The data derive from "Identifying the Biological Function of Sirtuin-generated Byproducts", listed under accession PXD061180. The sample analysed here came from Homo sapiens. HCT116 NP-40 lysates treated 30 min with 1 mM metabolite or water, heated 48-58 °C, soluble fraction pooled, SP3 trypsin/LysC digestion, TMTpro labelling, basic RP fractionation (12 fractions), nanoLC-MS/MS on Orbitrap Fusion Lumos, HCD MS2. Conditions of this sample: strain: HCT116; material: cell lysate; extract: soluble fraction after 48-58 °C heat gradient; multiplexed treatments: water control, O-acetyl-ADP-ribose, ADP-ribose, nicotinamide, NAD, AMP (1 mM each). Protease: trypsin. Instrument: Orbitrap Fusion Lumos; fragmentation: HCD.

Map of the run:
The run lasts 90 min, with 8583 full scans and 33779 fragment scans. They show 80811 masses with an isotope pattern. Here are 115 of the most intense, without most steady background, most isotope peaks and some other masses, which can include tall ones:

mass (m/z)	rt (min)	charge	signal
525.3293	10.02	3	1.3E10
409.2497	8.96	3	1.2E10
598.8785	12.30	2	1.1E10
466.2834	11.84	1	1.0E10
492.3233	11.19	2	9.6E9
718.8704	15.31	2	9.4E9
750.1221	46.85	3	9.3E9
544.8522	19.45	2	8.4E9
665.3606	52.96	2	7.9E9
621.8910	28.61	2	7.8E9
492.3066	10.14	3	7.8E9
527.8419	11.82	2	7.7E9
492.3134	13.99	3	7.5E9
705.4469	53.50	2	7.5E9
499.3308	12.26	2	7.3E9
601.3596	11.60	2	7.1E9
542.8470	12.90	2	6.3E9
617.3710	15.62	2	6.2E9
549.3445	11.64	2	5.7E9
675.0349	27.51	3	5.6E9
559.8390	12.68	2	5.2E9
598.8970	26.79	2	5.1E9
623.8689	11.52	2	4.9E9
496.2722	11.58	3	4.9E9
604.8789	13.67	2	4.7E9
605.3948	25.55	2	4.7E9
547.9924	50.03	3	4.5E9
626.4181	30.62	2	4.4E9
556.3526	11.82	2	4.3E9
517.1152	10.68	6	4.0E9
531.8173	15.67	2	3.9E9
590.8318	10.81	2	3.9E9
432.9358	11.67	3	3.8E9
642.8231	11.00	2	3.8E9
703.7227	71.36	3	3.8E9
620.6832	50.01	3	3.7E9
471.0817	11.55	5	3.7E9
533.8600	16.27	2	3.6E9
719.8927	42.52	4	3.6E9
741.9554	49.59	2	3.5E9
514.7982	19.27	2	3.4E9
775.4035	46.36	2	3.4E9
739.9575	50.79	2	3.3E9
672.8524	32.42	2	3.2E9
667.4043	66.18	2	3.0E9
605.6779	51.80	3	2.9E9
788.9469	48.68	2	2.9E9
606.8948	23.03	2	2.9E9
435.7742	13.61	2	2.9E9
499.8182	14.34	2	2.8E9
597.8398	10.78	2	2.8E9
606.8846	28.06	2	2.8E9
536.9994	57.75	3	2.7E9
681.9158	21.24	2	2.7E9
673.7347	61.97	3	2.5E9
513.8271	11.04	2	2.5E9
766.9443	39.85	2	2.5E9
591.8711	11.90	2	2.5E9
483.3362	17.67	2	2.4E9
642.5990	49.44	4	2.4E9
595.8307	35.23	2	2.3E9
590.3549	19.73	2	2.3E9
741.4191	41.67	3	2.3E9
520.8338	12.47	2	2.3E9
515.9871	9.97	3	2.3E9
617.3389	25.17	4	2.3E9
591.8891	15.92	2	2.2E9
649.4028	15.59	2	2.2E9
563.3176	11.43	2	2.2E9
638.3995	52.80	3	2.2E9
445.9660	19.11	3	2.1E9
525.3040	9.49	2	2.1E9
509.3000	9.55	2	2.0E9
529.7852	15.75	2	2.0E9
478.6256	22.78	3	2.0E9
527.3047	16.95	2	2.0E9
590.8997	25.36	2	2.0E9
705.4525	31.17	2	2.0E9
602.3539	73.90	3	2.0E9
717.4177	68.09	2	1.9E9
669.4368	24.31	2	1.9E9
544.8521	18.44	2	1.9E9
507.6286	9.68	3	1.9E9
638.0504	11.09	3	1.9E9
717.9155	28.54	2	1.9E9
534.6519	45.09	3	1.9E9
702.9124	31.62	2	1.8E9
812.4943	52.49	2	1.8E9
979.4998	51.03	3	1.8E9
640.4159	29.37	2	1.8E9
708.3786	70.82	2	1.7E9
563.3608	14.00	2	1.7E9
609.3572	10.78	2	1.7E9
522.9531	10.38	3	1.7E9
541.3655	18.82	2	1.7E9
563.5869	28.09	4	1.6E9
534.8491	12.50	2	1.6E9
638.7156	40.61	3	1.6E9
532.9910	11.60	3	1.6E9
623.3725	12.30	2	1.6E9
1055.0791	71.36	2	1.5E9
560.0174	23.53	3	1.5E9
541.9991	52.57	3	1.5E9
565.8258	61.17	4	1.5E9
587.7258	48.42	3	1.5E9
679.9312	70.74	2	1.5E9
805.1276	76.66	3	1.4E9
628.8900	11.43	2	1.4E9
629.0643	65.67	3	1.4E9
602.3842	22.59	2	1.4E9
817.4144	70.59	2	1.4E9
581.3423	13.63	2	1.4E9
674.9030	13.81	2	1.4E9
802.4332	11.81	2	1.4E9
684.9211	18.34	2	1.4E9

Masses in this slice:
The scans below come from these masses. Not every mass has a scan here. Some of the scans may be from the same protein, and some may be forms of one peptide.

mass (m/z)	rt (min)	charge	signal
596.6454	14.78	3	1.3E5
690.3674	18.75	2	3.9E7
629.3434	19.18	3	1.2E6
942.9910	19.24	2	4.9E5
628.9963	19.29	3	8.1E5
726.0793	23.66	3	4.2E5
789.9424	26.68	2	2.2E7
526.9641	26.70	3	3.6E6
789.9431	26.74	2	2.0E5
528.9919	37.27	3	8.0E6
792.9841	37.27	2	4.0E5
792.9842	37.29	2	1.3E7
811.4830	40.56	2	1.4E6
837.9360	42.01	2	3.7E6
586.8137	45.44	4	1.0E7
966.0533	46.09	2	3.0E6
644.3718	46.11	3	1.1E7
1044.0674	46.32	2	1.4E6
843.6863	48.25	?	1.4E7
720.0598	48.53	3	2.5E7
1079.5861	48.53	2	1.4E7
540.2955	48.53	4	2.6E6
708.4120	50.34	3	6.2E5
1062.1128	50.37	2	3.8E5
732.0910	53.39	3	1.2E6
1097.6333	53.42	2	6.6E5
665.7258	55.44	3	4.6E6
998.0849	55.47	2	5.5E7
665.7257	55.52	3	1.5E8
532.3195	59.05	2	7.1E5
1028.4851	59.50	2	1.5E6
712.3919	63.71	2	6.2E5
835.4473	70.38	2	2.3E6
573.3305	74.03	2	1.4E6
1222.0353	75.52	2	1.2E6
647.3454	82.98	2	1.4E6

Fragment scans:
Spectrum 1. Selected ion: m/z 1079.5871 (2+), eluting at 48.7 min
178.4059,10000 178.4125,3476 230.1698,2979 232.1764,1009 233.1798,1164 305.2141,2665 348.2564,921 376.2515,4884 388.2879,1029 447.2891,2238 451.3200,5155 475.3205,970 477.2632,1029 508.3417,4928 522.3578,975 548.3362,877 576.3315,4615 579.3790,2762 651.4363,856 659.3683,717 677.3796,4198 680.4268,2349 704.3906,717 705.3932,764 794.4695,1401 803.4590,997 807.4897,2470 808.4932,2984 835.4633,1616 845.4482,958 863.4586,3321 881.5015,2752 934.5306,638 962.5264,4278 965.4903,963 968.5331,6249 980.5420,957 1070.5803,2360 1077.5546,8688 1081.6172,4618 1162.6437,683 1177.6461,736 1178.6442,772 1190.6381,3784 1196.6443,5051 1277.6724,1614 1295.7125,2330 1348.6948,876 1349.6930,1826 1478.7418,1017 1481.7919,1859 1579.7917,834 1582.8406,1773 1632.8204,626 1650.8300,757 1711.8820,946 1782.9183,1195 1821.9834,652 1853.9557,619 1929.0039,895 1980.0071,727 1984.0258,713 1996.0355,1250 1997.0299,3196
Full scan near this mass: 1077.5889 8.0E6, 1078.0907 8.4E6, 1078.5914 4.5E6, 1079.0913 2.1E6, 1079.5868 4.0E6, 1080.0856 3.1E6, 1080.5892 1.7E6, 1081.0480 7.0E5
Fragment ions:
  305.2141 whole tag
  348.2564 a1
  376.2515 b1
  447.2891 b2
  451.3200 y1
  508.3417 y2
  548.3362 a3
  576.3315 b3
  579.3790 y3
  659.3683 b4-H2O
  677.3796 b4
  680.4268 y4
  794.4695 y5
  835.4633 a5
  845.4482 b5-H2O
  863.4586 b5
  881.5015 y6
  934.5306 a6
  962.5264 b6
  968.5331 y7
  1070.5803 prec-H2O^2
  1077.5546 b7
  1081.6172 y8
  1162.6437 a8
  1178.6442 y9-H2O
  1190.6381 b8
  1196.6443 y9
  1277.6724 b9
  1295.7125 y10
  1478.7418 b11
  1481.7919 y11
  1579.7917 b12
  1582.8406 y12
  1632.8204 b13-H2O
  1650.8300 b13
  1711.8820 y13
  1782.9183 y14
Proposed peptides:
#1 (+304.21)-AAETWVDISSNTAGK(+304.21) 0.99

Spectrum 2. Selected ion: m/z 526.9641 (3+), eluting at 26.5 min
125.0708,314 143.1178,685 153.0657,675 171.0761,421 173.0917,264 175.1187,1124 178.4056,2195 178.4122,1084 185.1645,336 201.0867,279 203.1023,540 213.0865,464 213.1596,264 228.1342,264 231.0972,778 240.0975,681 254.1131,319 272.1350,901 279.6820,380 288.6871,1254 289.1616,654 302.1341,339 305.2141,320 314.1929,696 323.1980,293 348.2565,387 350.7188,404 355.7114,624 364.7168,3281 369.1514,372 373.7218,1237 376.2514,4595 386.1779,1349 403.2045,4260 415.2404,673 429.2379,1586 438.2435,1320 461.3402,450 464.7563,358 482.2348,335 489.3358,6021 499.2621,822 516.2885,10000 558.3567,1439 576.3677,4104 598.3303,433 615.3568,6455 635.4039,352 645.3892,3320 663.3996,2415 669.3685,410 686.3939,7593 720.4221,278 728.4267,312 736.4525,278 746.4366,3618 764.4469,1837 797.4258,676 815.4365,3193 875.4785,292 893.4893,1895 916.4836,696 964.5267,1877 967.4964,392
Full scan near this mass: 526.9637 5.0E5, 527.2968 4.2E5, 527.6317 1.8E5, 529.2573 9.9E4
Fragment ions:
  173.0917 internal EA-CO
  175.1187 y1
  185.1645 internal VL-CO
  201.0867 internal EA
  203.1023 internal TE-CO
  213.0865 internal TE-H2O
  213.1596 internal VL
  228.1342 internal LN
  231.0972 internal TE
  272.1350 y2-NH3
  289.1616 y2
  302.1341 internal TEA
  305.2141 whole tag
  348.2565 a1
  376.2514 b1
  386.1779 y3-NH3
  403.2045 y3
  461.3402 a2
  489.3358 b2
  499.2621 y4-NH3
  516.2885 y4
  558.3567 b3-H2O
  576.3677 b3
  598.3303 y5-NH3
  615.3568 y5
  635.4039 a4
  645.3892 b4-H2O
  663.3996 b4
  669.3685 y6-NH3
  686.3939 y6
  736.4525 a5
  746.4366 b5-H2O
  764.4469 b5
  797.4258 y7-H2O
  815.4365 y7
  875.4785 b6-H2O
  893.4893 b6
  916.4836 y8
  964.5267 b7
Proposed peptides:
#1 (+304.21)-AISSTEAVLNNR 0.99

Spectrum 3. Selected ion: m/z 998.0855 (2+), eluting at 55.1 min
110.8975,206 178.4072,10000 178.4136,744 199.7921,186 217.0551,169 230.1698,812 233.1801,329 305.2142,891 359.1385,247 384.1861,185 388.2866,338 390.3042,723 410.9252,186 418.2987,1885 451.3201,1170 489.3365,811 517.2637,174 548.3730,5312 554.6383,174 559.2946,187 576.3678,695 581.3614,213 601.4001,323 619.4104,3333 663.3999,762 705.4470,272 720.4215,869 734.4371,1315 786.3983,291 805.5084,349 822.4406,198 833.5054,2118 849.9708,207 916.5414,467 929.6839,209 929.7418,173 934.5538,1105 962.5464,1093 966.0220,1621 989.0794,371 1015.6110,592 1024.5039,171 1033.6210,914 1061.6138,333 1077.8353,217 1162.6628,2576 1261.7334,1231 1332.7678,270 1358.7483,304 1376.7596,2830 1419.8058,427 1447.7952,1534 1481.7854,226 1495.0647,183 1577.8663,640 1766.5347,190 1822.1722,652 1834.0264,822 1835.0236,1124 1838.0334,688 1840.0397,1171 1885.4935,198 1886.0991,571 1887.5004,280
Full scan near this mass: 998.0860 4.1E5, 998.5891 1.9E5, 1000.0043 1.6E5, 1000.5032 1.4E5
Fragment ions:
  305.2142 whole tag
  390.3042 a1
  418.2987 b1
  451.3201 y1
  489.3365 b2
  548.3730 y2
  576.3678 b3
  601.4001 y3-H2O
  619.4104 y3
  663.3999 b4
  720.4215 b5
  734.4371 y4
  805.5084 a6
  833.5054 b6
  916.5414 b7-H2O
  934.5538 b7
  962.5464 y6
  989.0794 prec-H2O^2
  1015.6110 b8-H2O
  1033.6210 b8
  1061.6138 y7
  1162.6628 b9
  1261.7334 b10
  1332.7678 y10
  1358.7483 b11-H2O
  1376.7596 b11
  1419.8058 y11
  1447.7952 b12
  1577.8663 y13
Proposed peptides:
#1 (+304.21)-IASSGLTVEVDAPK(+304.21) 0.99

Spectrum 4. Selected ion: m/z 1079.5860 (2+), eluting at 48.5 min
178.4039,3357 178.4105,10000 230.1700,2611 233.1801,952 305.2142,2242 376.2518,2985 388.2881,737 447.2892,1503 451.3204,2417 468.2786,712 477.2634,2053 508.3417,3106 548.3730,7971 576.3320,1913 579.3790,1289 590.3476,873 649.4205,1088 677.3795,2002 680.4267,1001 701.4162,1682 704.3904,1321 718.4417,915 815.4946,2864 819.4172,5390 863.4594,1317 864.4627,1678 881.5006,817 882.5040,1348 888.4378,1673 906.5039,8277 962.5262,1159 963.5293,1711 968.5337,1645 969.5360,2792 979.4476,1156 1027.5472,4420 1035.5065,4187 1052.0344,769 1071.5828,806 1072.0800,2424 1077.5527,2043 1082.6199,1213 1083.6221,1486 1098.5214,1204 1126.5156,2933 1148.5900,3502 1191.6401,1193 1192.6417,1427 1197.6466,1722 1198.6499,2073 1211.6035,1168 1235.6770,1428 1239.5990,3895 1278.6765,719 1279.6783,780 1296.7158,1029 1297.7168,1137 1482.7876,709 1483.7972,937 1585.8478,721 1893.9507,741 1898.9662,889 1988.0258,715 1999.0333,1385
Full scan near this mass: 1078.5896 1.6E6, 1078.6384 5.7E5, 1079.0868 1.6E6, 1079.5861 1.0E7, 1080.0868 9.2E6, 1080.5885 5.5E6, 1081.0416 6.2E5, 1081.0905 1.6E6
The same precursor as scan 1 and at about the same time. Recurring here: that scan's b6, b7, y1, y2, y3, y4, y6 and y7.
Fragment ions:
  305.2142 whole tag
  376.2518 b1
  447.2892 b2
  451.3204 y1
  508.3417 y2
  576.3320 b3
  579.3790 y3
  677.3795 b4
  680.4267 y4
  863.4594 b5
  881.5006 y6
  962.5262 b6
  968.5337 y7
  1077.5527 b7
  1278.6765 y10-NH3
  1279.6783 y10-NH3 iso1
Proposed peptides:
#1 (+304.21)-AAETWVDISSNTAGK(+304.21) 0.99

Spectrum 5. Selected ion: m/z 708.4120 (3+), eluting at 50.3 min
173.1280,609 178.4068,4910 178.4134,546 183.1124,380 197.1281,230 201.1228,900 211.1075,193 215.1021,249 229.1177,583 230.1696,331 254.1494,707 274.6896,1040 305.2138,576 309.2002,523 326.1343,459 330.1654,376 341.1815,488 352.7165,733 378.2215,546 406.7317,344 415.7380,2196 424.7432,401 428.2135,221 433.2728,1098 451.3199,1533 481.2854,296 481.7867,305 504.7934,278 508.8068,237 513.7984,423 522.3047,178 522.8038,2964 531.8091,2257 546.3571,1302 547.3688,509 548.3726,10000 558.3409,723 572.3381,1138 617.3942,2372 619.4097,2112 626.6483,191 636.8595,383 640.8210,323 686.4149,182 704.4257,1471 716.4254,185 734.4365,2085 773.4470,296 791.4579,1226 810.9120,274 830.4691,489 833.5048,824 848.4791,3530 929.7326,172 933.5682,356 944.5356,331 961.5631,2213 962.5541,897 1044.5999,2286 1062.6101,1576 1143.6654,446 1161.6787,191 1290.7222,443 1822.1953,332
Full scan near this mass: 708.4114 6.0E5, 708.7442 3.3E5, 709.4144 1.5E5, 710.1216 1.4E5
Relative to scan 3, the neutral mass is about 128.06 Da heavier. Recurring here: scan 3's y1, y2, y3, y4 and y6. Moved by the same mass: that scan's b1 to 546.3571 (b2 here), b2 to 617.3942 (b3 here), b3 to 704.4257 (b4 here), b4 to 791.4579 (b5 here), b5 to 848.4791 (b6 here).
Fragment ions:
  173.1280 internal TV-CO
  183.1124 internal TV-H2O
  201.1228 internal TV
  211.1075 internal VE-H2O
  215.1021 internal VD
  229.1177 internal VE
  274.6896 y2^2
  305.2138 whole tag
  330.1654 internal TVE
  433.2728 b1
  451.3199 y1
  522.3047 y7-H2O^2
  522.8038 y7-NH3^2
  546.3571 b2
  548.3726 y2
  617.3942 b3
  619.4097 y3
  686.4149 b4-H2O
  704.4257 b4
  716.4254 y4-H2O
  734.4365 y4
  773.4470 b5-H2O
  791.4579 b5
  830.4691 b6-H2O
  833.5048 y5
  848.4791 b6
  933.5682 a7
  944.5356 b7-NH3
  961.5631 b7
  962.5541 y6
  1044.5999 b8-H2O
  1062.6101 b8
  1143.6654 b9-H2O
  1161.6787 b9
  1290.7222 b10
Proposed peptides:
#1 (+304.21)-QIASSGLTVEVDAPK(+304.21) 0.99

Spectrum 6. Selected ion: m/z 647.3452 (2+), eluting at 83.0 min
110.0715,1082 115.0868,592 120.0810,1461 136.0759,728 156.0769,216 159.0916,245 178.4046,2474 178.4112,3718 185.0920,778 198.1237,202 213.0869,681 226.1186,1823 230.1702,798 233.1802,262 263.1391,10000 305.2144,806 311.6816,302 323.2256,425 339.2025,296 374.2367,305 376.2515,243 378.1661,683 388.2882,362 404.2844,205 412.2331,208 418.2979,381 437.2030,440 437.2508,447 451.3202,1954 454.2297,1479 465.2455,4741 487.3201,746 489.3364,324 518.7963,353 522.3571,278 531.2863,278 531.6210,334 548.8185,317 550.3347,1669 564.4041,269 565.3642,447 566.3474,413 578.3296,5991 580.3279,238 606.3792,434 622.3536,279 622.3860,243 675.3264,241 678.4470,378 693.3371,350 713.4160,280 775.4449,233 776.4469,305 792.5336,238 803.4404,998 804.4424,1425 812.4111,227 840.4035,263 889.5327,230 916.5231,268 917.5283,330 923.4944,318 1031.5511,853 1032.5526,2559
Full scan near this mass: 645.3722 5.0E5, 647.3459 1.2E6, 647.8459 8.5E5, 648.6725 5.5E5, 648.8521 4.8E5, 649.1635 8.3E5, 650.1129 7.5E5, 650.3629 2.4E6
Fragment ions:
  120.0810 Imm-F
  185.0920 internal DP-CO
  198.1237 internal PQ-CO
  213.0869 internal DP
  226.1186 internal PQ
  263.1391 y2
  305.2144 whole tag
  339.2025 internal IPQ
  378.1661 y3
  437.2508 a1
  454.2297 internal PQLD
  465.2455 b1
  550.3347 a2
  578.3296 b2
  775.4449 a4
  803.4404 b4
  916.5231 b5
  1031.5511 b6
Proposed peptides:
#1 (+304.21)-C(+57.02)IPQLDPF 0.95

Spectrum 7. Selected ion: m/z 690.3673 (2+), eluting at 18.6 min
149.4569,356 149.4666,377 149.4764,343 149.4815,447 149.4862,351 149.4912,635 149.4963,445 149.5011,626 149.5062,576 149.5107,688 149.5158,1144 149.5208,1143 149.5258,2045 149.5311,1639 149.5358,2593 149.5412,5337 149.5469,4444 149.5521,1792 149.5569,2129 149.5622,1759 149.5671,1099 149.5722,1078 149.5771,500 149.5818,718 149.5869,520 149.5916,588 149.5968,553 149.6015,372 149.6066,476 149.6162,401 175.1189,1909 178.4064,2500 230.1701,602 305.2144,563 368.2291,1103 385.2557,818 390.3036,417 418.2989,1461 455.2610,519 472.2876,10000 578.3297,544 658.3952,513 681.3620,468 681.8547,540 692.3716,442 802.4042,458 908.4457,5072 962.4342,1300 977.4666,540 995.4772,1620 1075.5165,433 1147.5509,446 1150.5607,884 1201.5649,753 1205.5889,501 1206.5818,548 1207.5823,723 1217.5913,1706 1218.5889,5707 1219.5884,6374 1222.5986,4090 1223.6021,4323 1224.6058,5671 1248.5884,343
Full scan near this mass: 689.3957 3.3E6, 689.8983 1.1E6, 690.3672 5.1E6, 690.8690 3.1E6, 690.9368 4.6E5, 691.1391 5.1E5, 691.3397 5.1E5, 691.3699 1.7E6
Fragment ions:
  175.1189 y1
  305.2144 whole tag
  368.2291 y3-NH3
  385.2557 y3
  390.3036 a1
  418.2989 b1
  455.2610 y4-NH3
  472.2876 y4
  578.3297 b2
  681.3620 prec-H2O^2
  681.8547 prec-NH3^2
  692.3716 b3
  802.4042 y7
  908.4457 b5
  962.4342 y8
  977.4666 b6-H2O
  995.4772 b6
Proposed peptides:
#1 (+304.21)-LC(+57.02)NTDSPLR 0.99

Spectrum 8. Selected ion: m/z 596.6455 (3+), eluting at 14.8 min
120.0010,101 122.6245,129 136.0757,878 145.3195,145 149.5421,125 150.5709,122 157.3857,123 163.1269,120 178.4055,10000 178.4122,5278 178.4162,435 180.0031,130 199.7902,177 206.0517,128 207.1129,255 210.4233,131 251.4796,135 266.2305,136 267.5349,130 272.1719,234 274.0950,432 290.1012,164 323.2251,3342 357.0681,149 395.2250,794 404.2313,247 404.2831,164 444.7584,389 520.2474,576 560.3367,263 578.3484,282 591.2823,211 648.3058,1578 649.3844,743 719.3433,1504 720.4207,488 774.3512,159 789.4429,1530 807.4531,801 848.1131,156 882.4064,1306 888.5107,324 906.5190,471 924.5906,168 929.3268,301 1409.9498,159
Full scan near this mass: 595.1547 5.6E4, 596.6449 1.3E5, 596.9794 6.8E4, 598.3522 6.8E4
Fragment ions:
  136.0757 Imm-Y
  404.2831 b1
  520.2474 y6
  560.3367 b3-H2O
  578.3484 b3
  591.2823 y7
  648.3058 y8
  649.3844 b4
  719.3433 y9
  720.4207 b5
  789.4429 b6-H2O
  807.4531 b6
  882.4064 y10
  888.5107 b7-H2O
  906.5190 b7
Proposed peptides:
#1 (+304.21)-VSSAASVYAGAGGSGSR 0.99

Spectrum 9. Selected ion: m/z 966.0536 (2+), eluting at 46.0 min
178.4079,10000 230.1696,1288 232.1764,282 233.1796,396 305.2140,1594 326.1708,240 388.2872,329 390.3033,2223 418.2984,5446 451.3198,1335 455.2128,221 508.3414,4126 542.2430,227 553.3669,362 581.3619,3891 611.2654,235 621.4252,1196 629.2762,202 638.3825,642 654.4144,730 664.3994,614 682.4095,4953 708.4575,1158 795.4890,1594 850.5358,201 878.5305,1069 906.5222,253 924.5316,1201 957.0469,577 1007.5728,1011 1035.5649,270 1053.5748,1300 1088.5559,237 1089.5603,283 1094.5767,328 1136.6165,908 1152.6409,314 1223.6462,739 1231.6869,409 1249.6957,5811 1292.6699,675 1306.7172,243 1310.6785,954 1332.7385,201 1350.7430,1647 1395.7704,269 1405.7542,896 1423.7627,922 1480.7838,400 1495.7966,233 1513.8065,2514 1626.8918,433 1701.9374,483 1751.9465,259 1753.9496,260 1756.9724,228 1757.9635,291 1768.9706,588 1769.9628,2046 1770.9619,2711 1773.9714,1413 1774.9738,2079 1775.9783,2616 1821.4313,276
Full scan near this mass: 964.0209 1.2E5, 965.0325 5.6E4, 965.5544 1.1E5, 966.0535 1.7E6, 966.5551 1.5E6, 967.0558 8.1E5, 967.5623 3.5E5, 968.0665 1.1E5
Fragment ions:
  305.2140 whole tag
  326.1708 internal PVE
  390.3033 a1
  418.2984 b1
  451.3198 y1
  455.2128 internal PVEE
  508.3414 y2
  542.2430 internal PVEES
  553.3669 a2
  581.3619 b2
  621.4252 y3
  629.2762 internal PVEESS
  654.4144 a3
  664.3994 b3-H2O
  682.4095 b3
  708.4575 y4
  795.4890 y5
  850.5358 a5
  878.5305 b5
  906.5222 y6-H2O
  924.5316 y6
  957.0469 prec-H2O^2
  1007.5728 b6
  1035.5649 y7-H2O
  1053.5748 y7
  1136.6165 b7
  1152.6409 y8
  1223.6462 b8
  1231.6869 y9-H2O
  1249.6957 y9
  1292.6699 b9-H2O
  1310.6785 b9
  1332.7385 y10-H2O
  1350.7430 y10
  1395.7704 a10
  1405.7542 b10-H2O
  1423.7627 b10
  1480.7838 b11
  1495.7966 y11-H2O
  1513.8065 y11
Proposed peptides:
#1 (+304.21)-IYTPVEESSIGK(+304.21) 0.99

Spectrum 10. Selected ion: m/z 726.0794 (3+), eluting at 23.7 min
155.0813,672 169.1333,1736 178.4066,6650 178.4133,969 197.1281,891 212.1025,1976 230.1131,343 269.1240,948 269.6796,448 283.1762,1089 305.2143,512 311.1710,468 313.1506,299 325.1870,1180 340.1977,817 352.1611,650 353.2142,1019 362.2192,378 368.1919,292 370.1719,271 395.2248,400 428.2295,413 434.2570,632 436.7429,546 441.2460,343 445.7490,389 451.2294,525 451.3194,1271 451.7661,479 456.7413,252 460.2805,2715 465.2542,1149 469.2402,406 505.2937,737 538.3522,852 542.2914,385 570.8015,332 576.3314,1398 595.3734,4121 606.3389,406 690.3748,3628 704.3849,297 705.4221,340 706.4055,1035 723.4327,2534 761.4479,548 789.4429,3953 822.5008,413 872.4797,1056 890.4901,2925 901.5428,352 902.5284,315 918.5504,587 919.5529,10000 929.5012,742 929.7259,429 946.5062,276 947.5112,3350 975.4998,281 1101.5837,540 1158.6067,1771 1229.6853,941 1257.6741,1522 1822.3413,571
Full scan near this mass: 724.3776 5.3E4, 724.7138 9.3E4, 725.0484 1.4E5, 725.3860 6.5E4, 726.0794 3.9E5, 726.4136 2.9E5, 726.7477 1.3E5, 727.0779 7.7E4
Fragment ions: no assignments
Proposed peptides: no confident match

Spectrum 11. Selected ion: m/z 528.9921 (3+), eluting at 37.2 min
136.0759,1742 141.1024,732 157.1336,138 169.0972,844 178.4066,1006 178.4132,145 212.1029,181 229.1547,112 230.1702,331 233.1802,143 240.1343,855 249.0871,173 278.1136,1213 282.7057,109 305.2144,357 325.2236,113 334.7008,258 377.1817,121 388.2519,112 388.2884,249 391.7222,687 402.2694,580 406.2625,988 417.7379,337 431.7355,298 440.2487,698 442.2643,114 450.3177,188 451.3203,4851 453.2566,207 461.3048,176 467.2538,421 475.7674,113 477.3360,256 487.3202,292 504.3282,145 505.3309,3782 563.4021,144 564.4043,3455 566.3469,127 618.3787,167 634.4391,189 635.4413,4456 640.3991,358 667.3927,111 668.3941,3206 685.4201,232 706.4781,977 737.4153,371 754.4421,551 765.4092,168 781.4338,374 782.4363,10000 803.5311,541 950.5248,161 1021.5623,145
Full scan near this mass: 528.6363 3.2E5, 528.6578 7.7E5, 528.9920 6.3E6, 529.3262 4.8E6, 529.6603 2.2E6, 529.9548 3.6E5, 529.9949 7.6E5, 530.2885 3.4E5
Fragment ions:
  136.0759 Imm-Y
  141.1024 internal PA-CO
  169.0972 internal PA
  212.1029 internal NP
  240.1343 internal PAA
  278.1136 internal YN
  282.7057 y2^2
  305.2144 whole tag
  377.1817 internal VYN
  402.2694 y5^2
  406.2625 b1
  451.3203 y1
  477.3360 a2
  487.3202 b2-H2O
  505.3309 b2
  564.4043 y2
  635.4413 y3
  640.3991 a3
  668.3941 b3
  706.4781 y4
  754.4421 a4
  765.4092 b4-NH3
  782.4363 b4
  803.5311 y5
  950.5248 b6
  1021.5623 b7
Proposed peptides:
#1 (+304.21)-TVYNPAALK(+304.21) 0.99

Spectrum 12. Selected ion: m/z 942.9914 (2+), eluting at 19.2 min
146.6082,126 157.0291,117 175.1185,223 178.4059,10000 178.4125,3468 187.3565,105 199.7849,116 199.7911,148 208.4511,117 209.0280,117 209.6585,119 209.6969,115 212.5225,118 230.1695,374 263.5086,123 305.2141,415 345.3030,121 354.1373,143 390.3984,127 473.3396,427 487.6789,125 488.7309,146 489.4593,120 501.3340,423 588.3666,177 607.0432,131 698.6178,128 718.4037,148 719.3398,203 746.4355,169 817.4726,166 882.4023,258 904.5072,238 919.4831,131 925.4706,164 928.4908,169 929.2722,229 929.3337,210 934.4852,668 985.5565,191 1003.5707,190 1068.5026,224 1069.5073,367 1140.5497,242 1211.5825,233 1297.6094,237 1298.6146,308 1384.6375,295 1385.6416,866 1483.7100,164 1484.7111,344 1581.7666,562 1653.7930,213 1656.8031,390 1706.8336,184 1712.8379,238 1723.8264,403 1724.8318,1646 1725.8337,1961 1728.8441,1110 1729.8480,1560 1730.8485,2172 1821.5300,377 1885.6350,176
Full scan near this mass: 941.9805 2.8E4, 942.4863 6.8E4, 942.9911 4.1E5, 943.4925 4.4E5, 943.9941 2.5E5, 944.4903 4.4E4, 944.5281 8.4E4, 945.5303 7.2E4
Against scan 8, this peptide measures about 97.05 Da heavier. The peaks in common include scan 8's y9 and y10. Moved by the same mass: scan 8's b1 to 501.3340 (b2 here), b4 to 746.4355 (b5 here), b5 to 817.4726 (b6 here), b6 to 904.5072 (b7 here), b7 to 1003.5707 (b8 here).
Fragment ions:
  175.1185 y1
  305.2141 whole tag
  473.3396 a2
  501.3340 b2
  588.3666 b3
  719.3398 y9
  746.4355 b5
  817.4726 b6
  882.4023 y10
  904.5072 b7
  985.5565 b8-H2O
  1003.5707 b8
  1068.5026 y12
  1297.6094 y15
  1298.6146 y15 iso1
  1384.6375 y16
  1483.7100 y17
Proposed peptides:
#1 (+304.21)-PVSSAASVYAGAGGSGSR 0.90

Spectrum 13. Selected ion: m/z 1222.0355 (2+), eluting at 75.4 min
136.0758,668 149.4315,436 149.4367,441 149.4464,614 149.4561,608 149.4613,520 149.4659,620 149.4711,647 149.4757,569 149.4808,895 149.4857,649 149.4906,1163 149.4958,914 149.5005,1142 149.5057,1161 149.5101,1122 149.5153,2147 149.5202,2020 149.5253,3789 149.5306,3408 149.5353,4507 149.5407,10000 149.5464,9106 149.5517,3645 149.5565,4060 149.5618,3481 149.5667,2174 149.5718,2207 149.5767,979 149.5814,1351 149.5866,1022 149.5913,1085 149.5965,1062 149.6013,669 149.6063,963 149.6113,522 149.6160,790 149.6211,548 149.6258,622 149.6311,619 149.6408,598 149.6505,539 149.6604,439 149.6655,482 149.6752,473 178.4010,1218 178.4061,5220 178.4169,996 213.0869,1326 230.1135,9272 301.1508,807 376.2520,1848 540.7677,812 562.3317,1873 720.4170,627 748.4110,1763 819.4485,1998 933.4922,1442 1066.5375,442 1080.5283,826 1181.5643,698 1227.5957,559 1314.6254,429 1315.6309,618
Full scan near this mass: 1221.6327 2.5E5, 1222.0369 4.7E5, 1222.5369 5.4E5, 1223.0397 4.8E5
Fragment ions:
  136.0758 Imm-Y
  213.0869 y2-NH3
  230.1135 y2
  301.1508 y3
  376.2520 b1
  562.3317 b2
  720.4170 a3
  748.4110 b3
  819.4485 b4
  933.4922 b5
  1080.5283 b6
  1227.5957 b7
  1314.6254 b8
  1315.6309 b8 iso1
Proposed peptides:
#1 (+304.21)-AWWANM(+15.99)FSYDNYEGSAPN 0.99

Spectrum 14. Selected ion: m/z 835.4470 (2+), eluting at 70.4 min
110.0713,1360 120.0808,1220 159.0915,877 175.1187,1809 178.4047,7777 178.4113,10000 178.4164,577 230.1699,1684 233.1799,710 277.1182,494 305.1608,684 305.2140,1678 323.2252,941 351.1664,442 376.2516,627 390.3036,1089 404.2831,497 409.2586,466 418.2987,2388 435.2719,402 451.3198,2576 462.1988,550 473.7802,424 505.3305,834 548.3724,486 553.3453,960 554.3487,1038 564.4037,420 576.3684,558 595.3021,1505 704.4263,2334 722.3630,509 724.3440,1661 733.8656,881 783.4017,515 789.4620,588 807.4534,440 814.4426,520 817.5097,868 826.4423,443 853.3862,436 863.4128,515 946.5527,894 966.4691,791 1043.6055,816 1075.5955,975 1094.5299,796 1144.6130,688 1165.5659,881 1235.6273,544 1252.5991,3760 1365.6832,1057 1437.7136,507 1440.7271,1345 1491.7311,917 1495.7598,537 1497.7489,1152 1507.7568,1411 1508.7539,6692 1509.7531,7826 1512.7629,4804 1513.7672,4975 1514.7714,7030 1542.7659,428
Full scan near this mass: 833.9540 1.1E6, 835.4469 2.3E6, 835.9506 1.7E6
Fragment ions:
  120.0808 Imm-F
  175.1187 y1
  305.1608 y2-NH3
  305.2140 whole tag
  390.3036 a1
  418.2987 b1
  435.2719 y3
  505.3305 b2
  548.3724 a3
  576.3684 b3
  595.3021 y4
  704.4263 b4
  724.3440 y5
  817.5097 b5
  826.4423 prec-H2O^2
  853.3862 y6
  946.5527 b6
  966.4691 y7
  1075.5955 b7
  1094.5299 y8
  1165.5659 y9
  1235.6273 b8
  1252.5991 y10
Proposed peptides:
#1 (+304.21)-LSAQIEEC(+57.02)IFR 0.99

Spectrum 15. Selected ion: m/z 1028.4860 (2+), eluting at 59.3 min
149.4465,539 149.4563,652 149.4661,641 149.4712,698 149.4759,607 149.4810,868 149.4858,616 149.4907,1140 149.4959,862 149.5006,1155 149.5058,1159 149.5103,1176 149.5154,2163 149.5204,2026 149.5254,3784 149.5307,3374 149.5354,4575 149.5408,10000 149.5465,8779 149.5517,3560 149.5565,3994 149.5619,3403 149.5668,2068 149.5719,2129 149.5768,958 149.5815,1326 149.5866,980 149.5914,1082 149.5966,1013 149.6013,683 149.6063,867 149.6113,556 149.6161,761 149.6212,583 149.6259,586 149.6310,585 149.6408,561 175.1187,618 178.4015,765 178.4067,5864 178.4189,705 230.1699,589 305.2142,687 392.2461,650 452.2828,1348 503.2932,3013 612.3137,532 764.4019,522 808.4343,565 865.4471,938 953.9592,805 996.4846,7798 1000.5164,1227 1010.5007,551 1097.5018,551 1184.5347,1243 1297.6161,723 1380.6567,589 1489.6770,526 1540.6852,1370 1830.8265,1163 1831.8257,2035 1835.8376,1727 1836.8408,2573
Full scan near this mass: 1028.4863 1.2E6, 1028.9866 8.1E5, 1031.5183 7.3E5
Fragment ions:
  175.1187 y1
  305.2142 whole tag
  452.2828 b1
  503.2932 y4
  612.3137 b2
  808.4343 b4-CH4SO
  996.4846 prec-CH4SO^2
  1097.5018 y9
  1184.5347 y10
  1297.6161 y11
  1380.6567 y12-CH4SO
  1489.6770 b10-CH4SO
  1540.6852 y13-CH4SO
Proposed peptides:
#1 (+304.21)-FC(+57.02)M(+15.99)ISATFC(+57.02)DSQLR 0.90

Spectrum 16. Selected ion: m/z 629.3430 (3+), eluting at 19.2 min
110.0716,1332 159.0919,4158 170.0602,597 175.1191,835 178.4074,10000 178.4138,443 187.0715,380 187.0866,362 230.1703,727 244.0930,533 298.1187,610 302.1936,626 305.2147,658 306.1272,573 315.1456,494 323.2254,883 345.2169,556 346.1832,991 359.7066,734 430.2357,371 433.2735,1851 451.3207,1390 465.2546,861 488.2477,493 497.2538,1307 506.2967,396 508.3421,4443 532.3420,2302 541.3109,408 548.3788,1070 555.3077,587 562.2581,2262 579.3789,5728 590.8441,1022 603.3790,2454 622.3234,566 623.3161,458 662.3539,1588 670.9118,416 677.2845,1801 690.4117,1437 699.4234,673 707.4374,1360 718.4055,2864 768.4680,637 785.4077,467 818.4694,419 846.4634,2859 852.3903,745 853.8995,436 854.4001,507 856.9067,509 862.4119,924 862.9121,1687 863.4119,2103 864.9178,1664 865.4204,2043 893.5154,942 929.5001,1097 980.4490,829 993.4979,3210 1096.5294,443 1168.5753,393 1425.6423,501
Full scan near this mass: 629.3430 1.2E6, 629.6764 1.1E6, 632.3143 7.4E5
Fragment ions:
  159.0919 Imm-W
  187.0715 internal AD
  244.0930 internal DQ
  305.2147 whole tag
  315.1456 internal WQ
  433.2735 b1
  451.3207 y1
  508.3421 y2
  532.3420 b2
  579.3789 y3
  603.3790 b3
  690.4117 y4-NH3
  707.4374 y4
  718.4055 b4
  818.4694 a5
  846.4634 b5
  893.5154 y5
  929.5001 b6-CH4SO
  993.4979 b6
Proposed peptides:
#1 (+304.21)-QVADQM(+15.99)WQAGK(+304.21) 0.99

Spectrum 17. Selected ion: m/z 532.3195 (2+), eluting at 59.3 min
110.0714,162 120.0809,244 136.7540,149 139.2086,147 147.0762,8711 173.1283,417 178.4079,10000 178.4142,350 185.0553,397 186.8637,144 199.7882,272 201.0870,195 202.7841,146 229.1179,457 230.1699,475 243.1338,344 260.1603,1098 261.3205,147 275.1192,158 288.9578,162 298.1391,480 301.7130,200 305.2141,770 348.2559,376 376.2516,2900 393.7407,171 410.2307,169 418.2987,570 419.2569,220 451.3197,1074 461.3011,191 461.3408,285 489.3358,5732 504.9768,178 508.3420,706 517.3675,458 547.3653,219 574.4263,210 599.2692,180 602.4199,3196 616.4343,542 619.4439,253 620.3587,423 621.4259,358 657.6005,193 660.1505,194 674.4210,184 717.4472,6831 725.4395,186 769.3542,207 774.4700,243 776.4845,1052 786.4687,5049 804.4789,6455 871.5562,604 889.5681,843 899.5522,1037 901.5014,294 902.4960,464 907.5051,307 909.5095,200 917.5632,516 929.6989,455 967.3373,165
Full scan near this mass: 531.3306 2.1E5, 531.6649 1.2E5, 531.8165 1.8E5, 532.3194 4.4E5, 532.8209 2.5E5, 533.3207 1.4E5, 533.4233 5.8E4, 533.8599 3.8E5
Fragment ions:
  147.0762 y1
  229.1179 internal LD
  243.1338 y2-NH3
  260.1603 y2
  305.2141 whole tag
  348.2559 a1
  376.2516 b1
  461.3408 a2
  489.3358 b2
  574.4263 a3
  602.4199 b3
  717.4472 b4
  776.4845 a5
  786.4687 b5-H2O
  804.4789 b5
  889.5681 a6
  899.5522 b6-H2O
  917.5632 b6
Proposed peptides:
#1 (+304.21)-ALLDSLQ 0.98

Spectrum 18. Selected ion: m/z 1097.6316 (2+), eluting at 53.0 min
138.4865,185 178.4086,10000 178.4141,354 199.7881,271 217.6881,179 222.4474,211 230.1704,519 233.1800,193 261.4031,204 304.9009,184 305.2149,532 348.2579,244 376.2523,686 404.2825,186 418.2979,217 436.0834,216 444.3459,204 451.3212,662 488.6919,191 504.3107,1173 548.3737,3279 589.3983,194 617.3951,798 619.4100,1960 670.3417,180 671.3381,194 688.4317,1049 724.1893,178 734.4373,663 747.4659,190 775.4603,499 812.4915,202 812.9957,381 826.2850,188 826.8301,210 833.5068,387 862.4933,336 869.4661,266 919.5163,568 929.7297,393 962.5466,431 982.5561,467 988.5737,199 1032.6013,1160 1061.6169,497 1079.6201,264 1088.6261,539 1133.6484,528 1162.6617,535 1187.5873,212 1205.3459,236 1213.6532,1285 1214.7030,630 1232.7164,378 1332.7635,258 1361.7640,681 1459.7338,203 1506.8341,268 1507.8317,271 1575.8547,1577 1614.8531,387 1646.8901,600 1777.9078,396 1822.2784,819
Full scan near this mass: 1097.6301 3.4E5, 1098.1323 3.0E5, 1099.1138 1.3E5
Compared with scan 5, this peptide measures about 71.03 Da heavier. Shared peaks include that scan's y1, y2, y3, y4, y5 and y6. Shifted by that mass: scan 5's b1 to 504.3107 (b2 here), b2 to 617.3951 (b3 here), b3 to 688.4317 (b4 here), b4 to 775.4603 (b5 here), b5 to 862.4933 (b6 here).
Fragment ions:
  305.2149 whole tag
  348.2579 a1
  376.2523 b1
  451.3212 y1
  504.3107 b2
  548.3737 y2
  589.3983 a3
  617.3951 b3
  619.4100 y3
  688.4317 b4
  734.4373 y4
  747.4659 a5
  775.4603 b5
  833.5068 y5
  862.4933 b6
  919.5163 b7
  962.5466 y6
  1032.6013 b8
  1061.6169 y7
  1088.6261 prec-H2O^2
  1133.6484 b9
  1162.6617 y8
  1214.7030 b10-H2O
  1232.7164 b10
  1332.7635 y10
  1361.7640 b11
  1506.8341 y12
  1507.8317 y12 iso1
  1575.8547 b13
  1646.8901 b14
Proposed peptides:
#1 (+304.21)-AQIASSGLTVEVDAPK(+304.21) 0.99

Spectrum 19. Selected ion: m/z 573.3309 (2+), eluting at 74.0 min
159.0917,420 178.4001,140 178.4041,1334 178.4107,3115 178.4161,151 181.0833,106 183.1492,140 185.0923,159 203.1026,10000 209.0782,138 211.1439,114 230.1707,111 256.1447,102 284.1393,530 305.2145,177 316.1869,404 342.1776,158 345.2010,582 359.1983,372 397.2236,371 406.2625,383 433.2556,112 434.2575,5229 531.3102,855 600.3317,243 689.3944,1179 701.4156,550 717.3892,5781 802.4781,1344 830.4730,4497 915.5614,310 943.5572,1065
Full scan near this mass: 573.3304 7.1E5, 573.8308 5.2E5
Fragment ions:
  159.0917 Imm-W
  183.1492 internal LP-CO
  185.0923 y2-H2O
  203.1026 y2
  211.1439 internal LP
  256.1447 internal PW-CO
  284.1393 internal PW
  305.2145 whole tag
  316.1869 y3
  397.2236 internal PWL
  406.2625 a1
  434.2575 b1
  531.3102 b2
  689.3944 a3
  717.3892 b3
  802.4781 a4
  830.4730 b4
  915.5614 a5
  943.5572 b5
Proposed peptides:
#1 (+304.21)-EPWLLPS 0.95

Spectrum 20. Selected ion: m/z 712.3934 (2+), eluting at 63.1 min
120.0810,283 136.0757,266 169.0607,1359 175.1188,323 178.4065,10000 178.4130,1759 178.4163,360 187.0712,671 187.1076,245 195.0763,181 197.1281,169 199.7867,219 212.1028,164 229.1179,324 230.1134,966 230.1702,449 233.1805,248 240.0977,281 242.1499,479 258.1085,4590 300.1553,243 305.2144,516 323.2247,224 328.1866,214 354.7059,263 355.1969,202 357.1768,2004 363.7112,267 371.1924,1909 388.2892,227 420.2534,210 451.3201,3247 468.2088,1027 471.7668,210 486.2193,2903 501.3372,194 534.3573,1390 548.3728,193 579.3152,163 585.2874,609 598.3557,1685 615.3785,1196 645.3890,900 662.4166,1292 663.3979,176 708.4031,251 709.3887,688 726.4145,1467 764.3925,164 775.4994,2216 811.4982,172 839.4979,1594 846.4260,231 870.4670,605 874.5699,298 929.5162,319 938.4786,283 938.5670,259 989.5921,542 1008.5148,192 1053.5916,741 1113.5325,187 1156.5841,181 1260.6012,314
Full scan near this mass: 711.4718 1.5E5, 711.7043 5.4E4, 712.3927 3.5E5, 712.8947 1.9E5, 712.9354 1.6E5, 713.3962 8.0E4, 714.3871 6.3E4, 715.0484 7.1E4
Fragment ions:
  169.0607 b2-H2O
  187.0712 b2
  229.1179 internal LD
  230.1134 a3
  240.0977 b3-H2O
  242.1499 internal LQ
  258.1085 b3
  300.1553 internal ALD
  305.2144 whole tag
  328.1866 internal LDV
  357.1768 internal GALD
  371.1924 b4
  451.3201 y1
  468.2088 b5-H2O
  486.2193 b5
  534.3573 y2-CH4SO
  585.2874 b6
  598.3557 y2
  662.4166 y3-CH4SO
  708.4031 y3-H2O
  709.3887 y3-NH3
  726.4145 y3
  775.4994 y4-CH4SO
  839.4979 y4
  874.5699 y5-CH4SO
  938.5670 y5
  989.5921 y6-CH4SO
  1053.5916 y6
Proposed peptides:
#1 (+42.01)-SGALDVLQM(+15.99)K(+304.21) 0.99

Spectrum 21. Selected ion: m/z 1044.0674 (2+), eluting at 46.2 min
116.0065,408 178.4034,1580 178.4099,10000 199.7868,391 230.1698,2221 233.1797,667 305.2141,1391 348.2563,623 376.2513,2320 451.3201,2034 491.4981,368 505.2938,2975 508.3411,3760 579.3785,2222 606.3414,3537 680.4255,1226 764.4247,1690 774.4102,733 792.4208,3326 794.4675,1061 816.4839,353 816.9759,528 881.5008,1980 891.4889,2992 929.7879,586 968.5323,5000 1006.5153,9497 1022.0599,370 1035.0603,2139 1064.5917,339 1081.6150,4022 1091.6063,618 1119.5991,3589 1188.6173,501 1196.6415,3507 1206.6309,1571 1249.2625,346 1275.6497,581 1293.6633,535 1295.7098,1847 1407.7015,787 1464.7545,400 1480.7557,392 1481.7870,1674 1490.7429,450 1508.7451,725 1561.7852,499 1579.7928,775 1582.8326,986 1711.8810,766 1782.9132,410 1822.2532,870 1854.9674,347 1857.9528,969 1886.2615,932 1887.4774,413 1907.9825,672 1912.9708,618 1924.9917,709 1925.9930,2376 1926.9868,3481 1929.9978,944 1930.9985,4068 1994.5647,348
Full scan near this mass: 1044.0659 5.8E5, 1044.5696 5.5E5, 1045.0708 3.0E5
Compared with scan 4, this peptide measures about 71.04 Da lighter. Shared peaks include scan 4's b1, y1, y2, y3, y4, y6 and y7. Moved by the same mass: scan 4's b3 to 505.2938 (b2 here), b4 to 606.3414 (b3 here), b5 to 792.4208 (b4 here), b6 to 891.4889 (b5 here), b7 to 1006.5153 (b6 here).
Fragment ions:
  305.2141 whole tag
  348.2563 a1
  376.2513 b1
  451.3201 y1
  505.2938 b2
  508.3411 y2
  579.3785 y3
  606.3414 b3
  680.4255 y4
  764.4247 a4
  774.4102 b4-H2O
  792.4208 b4
  794.4675 y5
  881.5008 y6
  891.4889 b5
  968.5323 y7
  1006.5153 b6
  1035.0603 prec-H2O^2
  1064.5917 y8-NH3
  1081.6150 y8
  1091.6063 a7
  1119.5991 b7
  1188.6173 b8-H2O
  1196.6415 y9
  1206.6309 b8
  1275.6497 b9-H2O
  1293.6633 b9
  1295.7098 y10
  1407.7015 b10
  1464.7545 y11-NH3
  1480.7557 a11
  1481.7870 y11
  1490.7429 b11-H2O
  1508.7451 b11
  1561.7852 b12-H2O
  1579.7928 b12
  1582.8326 y12
  1711.8810 y13
Proposed peptides:
#1 (+304.21)-AETWVDISSNTAGK(+304.21) 0.99

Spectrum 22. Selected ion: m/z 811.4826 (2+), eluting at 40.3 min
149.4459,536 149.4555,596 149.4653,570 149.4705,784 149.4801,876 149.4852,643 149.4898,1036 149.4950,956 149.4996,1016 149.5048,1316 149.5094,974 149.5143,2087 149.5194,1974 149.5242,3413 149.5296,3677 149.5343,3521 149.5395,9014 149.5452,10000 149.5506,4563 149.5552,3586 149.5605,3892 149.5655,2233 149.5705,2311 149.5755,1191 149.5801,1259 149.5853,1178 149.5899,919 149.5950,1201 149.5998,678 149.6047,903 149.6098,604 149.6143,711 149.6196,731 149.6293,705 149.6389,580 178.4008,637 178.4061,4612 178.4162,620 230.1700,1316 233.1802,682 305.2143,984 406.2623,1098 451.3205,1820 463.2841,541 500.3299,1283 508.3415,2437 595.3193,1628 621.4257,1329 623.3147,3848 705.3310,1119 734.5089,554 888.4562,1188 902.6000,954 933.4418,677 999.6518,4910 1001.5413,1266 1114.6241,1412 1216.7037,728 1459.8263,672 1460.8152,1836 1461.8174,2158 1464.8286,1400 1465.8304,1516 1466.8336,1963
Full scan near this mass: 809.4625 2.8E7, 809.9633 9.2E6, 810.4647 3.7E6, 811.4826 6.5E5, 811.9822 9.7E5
Fragment ions:
  305.2143 whole tag
  406.2623 b1
  451.3205 y1
  463.2841 b2
  500.3299 y7^2
  508.3415 y2
  595.3193 a3
  621.4257 y3
  623.3147 b3
  734.5089 y4
  888.4562 b6
  902.6000 y6
  999.6518 y7
  1001.5413 b7
  1114.6241 b8
  1216.7037 y9
Proposed peptides:
#1 (+304.21)-TGC(+57.02)PPALLGK(+304.21) 0.99

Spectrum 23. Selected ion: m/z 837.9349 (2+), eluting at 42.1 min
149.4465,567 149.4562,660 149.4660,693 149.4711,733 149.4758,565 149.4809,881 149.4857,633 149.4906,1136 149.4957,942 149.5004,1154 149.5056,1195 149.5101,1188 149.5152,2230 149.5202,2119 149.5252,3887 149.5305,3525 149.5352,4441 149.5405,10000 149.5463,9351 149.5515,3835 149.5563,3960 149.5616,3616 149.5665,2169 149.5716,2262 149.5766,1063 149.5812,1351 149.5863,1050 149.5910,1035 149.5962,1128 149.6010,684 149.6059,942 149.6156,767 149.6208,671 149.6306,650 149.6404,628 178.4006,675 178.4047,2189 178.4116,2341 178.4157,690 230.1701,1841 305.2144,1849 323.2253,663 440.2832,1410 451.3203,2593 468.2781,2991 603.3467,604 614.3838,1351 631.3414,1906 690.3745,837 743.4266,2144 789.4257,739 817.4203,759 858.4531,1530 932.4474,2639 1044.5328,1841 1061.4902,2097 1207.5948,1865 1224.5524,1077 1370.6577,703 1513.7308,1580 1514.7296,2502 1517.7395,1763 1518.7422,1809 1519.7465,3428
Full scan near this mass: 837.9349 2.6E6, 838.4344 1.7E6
Fragment ions:
  305.2144 whole tag
  440.2832 a1
  451.3203 y1
  468.2781 b1
  603.3467 a2
  614.3838 y2
  631.3414 b2
  743.4266 y3
  789.4257 a3
  817.4203 b3
  858.4531 y4
  932.4474 b4
  1044.5328 y5
  1061.4902 b5
  1207.5948 y6
  1224.5524 b6
Proposed peptides:
#1 (+304.21)-YYWDEYK(+304.21) 0.99

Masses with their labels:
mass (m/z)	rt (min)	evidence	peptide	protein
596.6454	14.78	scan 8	(+304.21)-VSSAASVYAGAGGSGSR	KRT18 (or a close relative)
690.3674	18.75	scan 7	(+304.21)-LC(+57.02)NTDSPLR	RPSA (or a close relative)
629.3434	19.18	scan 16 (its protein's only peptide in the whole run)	(+304.21)-QVADQM(+15.99)WQAGK(+304.21)	YIPF3 (rests on one peptide)
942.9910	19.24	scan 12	(+304.21)-PVSSAASVYAGAGGSGSR	KRT18 (or a close relative)
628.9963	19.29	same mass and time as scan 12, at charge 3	(+304.21)-PVSSAASVYAGAGGSGSR	KRT18 (or a close relative)
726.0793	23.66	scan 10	not assigned	-
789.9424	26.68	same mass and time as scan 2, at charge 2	(+304.21)-AISSTEAVLNNR	RBM26 (or a close relative)
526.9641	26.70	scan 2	(+304.21)-AISSTEAVLNNR	RBM26 (or a close relative)
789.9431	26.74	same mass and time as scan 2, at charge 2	(+304.21)-AISSTEAVLNNR	RBM26 (or a close relative)
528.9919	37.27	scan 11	(+304.21)-TVYNPAALK(+304.21)	RBM26
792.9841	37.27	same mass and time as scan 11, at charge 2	(+304.21)-TVYNPAALK(+304.21)	RBM26
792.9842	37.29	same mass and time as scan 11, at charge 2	(+304.21)-TVYNPAALK(+304.21)	RBM26
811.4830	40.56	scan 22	(+304.21)-TGC(+57.02)PPALLGK(+304.21)	ZNF217
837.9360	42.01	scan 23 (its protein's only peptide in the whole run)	(+304.21)-YYWDEYK(+304.21)	RNF123 (rests on one peptide)
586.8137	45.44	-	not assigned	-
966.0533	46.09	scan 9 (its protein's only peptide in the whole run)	(+304.21)-IYTPVEESSIGK(+304.21)	ANAPC10 (rests on one peptide)
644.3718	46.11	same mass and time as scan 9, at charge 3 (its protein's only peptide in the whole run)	(+304.21)-IYTPVEESSIGK(+304.21)	ANAPC10 (rests on one peptide)
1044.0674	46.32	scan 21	(+304.21)-AETWVDISSNTAGK(+304.21)	GANAB
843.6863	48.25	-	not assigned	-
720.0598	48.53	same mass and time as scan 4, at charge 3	(+304.21)-AAETWVDISSNTAGK(+304.21)	GANAB
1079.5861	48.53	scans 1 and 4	(+304.21)-AAETWVDISSNTAGK(+304.21)	GANAB
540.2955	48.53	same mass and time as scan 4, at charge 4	(+304.21)-AAETWVDISSNTAGK(+304.21)	GANAB
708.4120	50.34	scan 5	(+304.21)-QIASSGLTVEVDAPK(+304.21)	KRT18 (or a close relative)
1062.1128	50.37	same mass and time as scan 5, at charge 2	(+304.21)-QIASSGLTVEVDAPK(+304.21)	KRT18 (or a close relative)
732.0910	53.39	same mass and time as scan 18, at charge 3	(+304.21)-AQIASSGLTVEVDAPK(+304.21)	KRT18 (or a close relative)
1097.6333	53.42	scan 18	(+304.21)-AQIASSGLTVEVDAPK(+304.21)	KRT18 (or a close relative)
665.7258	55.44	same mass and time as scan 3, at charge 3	(+304.21)-IASSGLTVEVDAPK(+304.21)	KRT18 (or a close relative)
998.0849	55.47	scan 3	(+304.21)-IASSGLTVEVDAPK(+304.21)	KRT18 (or a close relative)
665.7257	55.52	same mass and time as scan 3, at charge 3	(+304.21)-IASSGLTVEVDAPK(+304.21)	KRT18 (or a close relative)
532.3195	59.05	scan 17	(+304.21)-ALLDSLQ	GANAB
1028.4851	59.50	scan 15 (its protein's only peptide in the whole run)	(+304.21)-FC(+57.02)M(+15.99)ISATFC(+57.02)DSQLR	NCAPD2 (rests on one peptide)
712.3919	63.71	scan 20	(+42.01)-SGALDVLQM(+15.99)K(+304.21)	RPSA (or a close relative)
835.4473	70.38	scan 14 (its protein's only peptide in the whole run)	(+304.21)-LSAQIEEC(+57.02)IFR	TCEA2 (rests on one peptide)
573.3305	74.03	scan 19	(+304.21)-EPWLLPS	GANAB
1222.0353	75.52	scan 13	(+304.21)-AWWANM(+15.99)FSYDNYEGSAPN	GANAB
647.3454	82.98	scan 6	(+304.21)-C(+57.02)IPQLDPF	ZNF217

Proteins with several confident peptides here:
- Scans 1, 4, 13, 17, 19 and 21: 5 peptides of Neutral alpha-glucosidase AB (GANAB, Q14697). These scans cover residues 62-68, 318-332, 519-536 and 685-691 of its 944 residues.
- Scans 2 and 11: 2 peptides of RNA-binding protein 26 (RBM26, Q5T8P6). These scans cover residues 586-597 and 697-705 of its 1007 residues. 1 of the peptides could also come from a close relative.
- Scans 3, 5, 8, 12 and 18: 5 peptides of Keratin, type I cytoskeletal 18 (KRT18, P05783). These scans cover residues 28-45 and 226-241 of its 430 residues.
- Scans 6 and 22: 2 peptides of Zinc finger protein 217 (ZNF217, O75362). These scans cover residues 286-293 and 754-763 of its 1048 residues.
- Scans 7 and 20: 2 peptides of Small ribosomal subunit protein uS2 (RPSA, P08865). These scans cover residues 2-11 and 147-155 of its 295 residues. Each could also come from a close relative.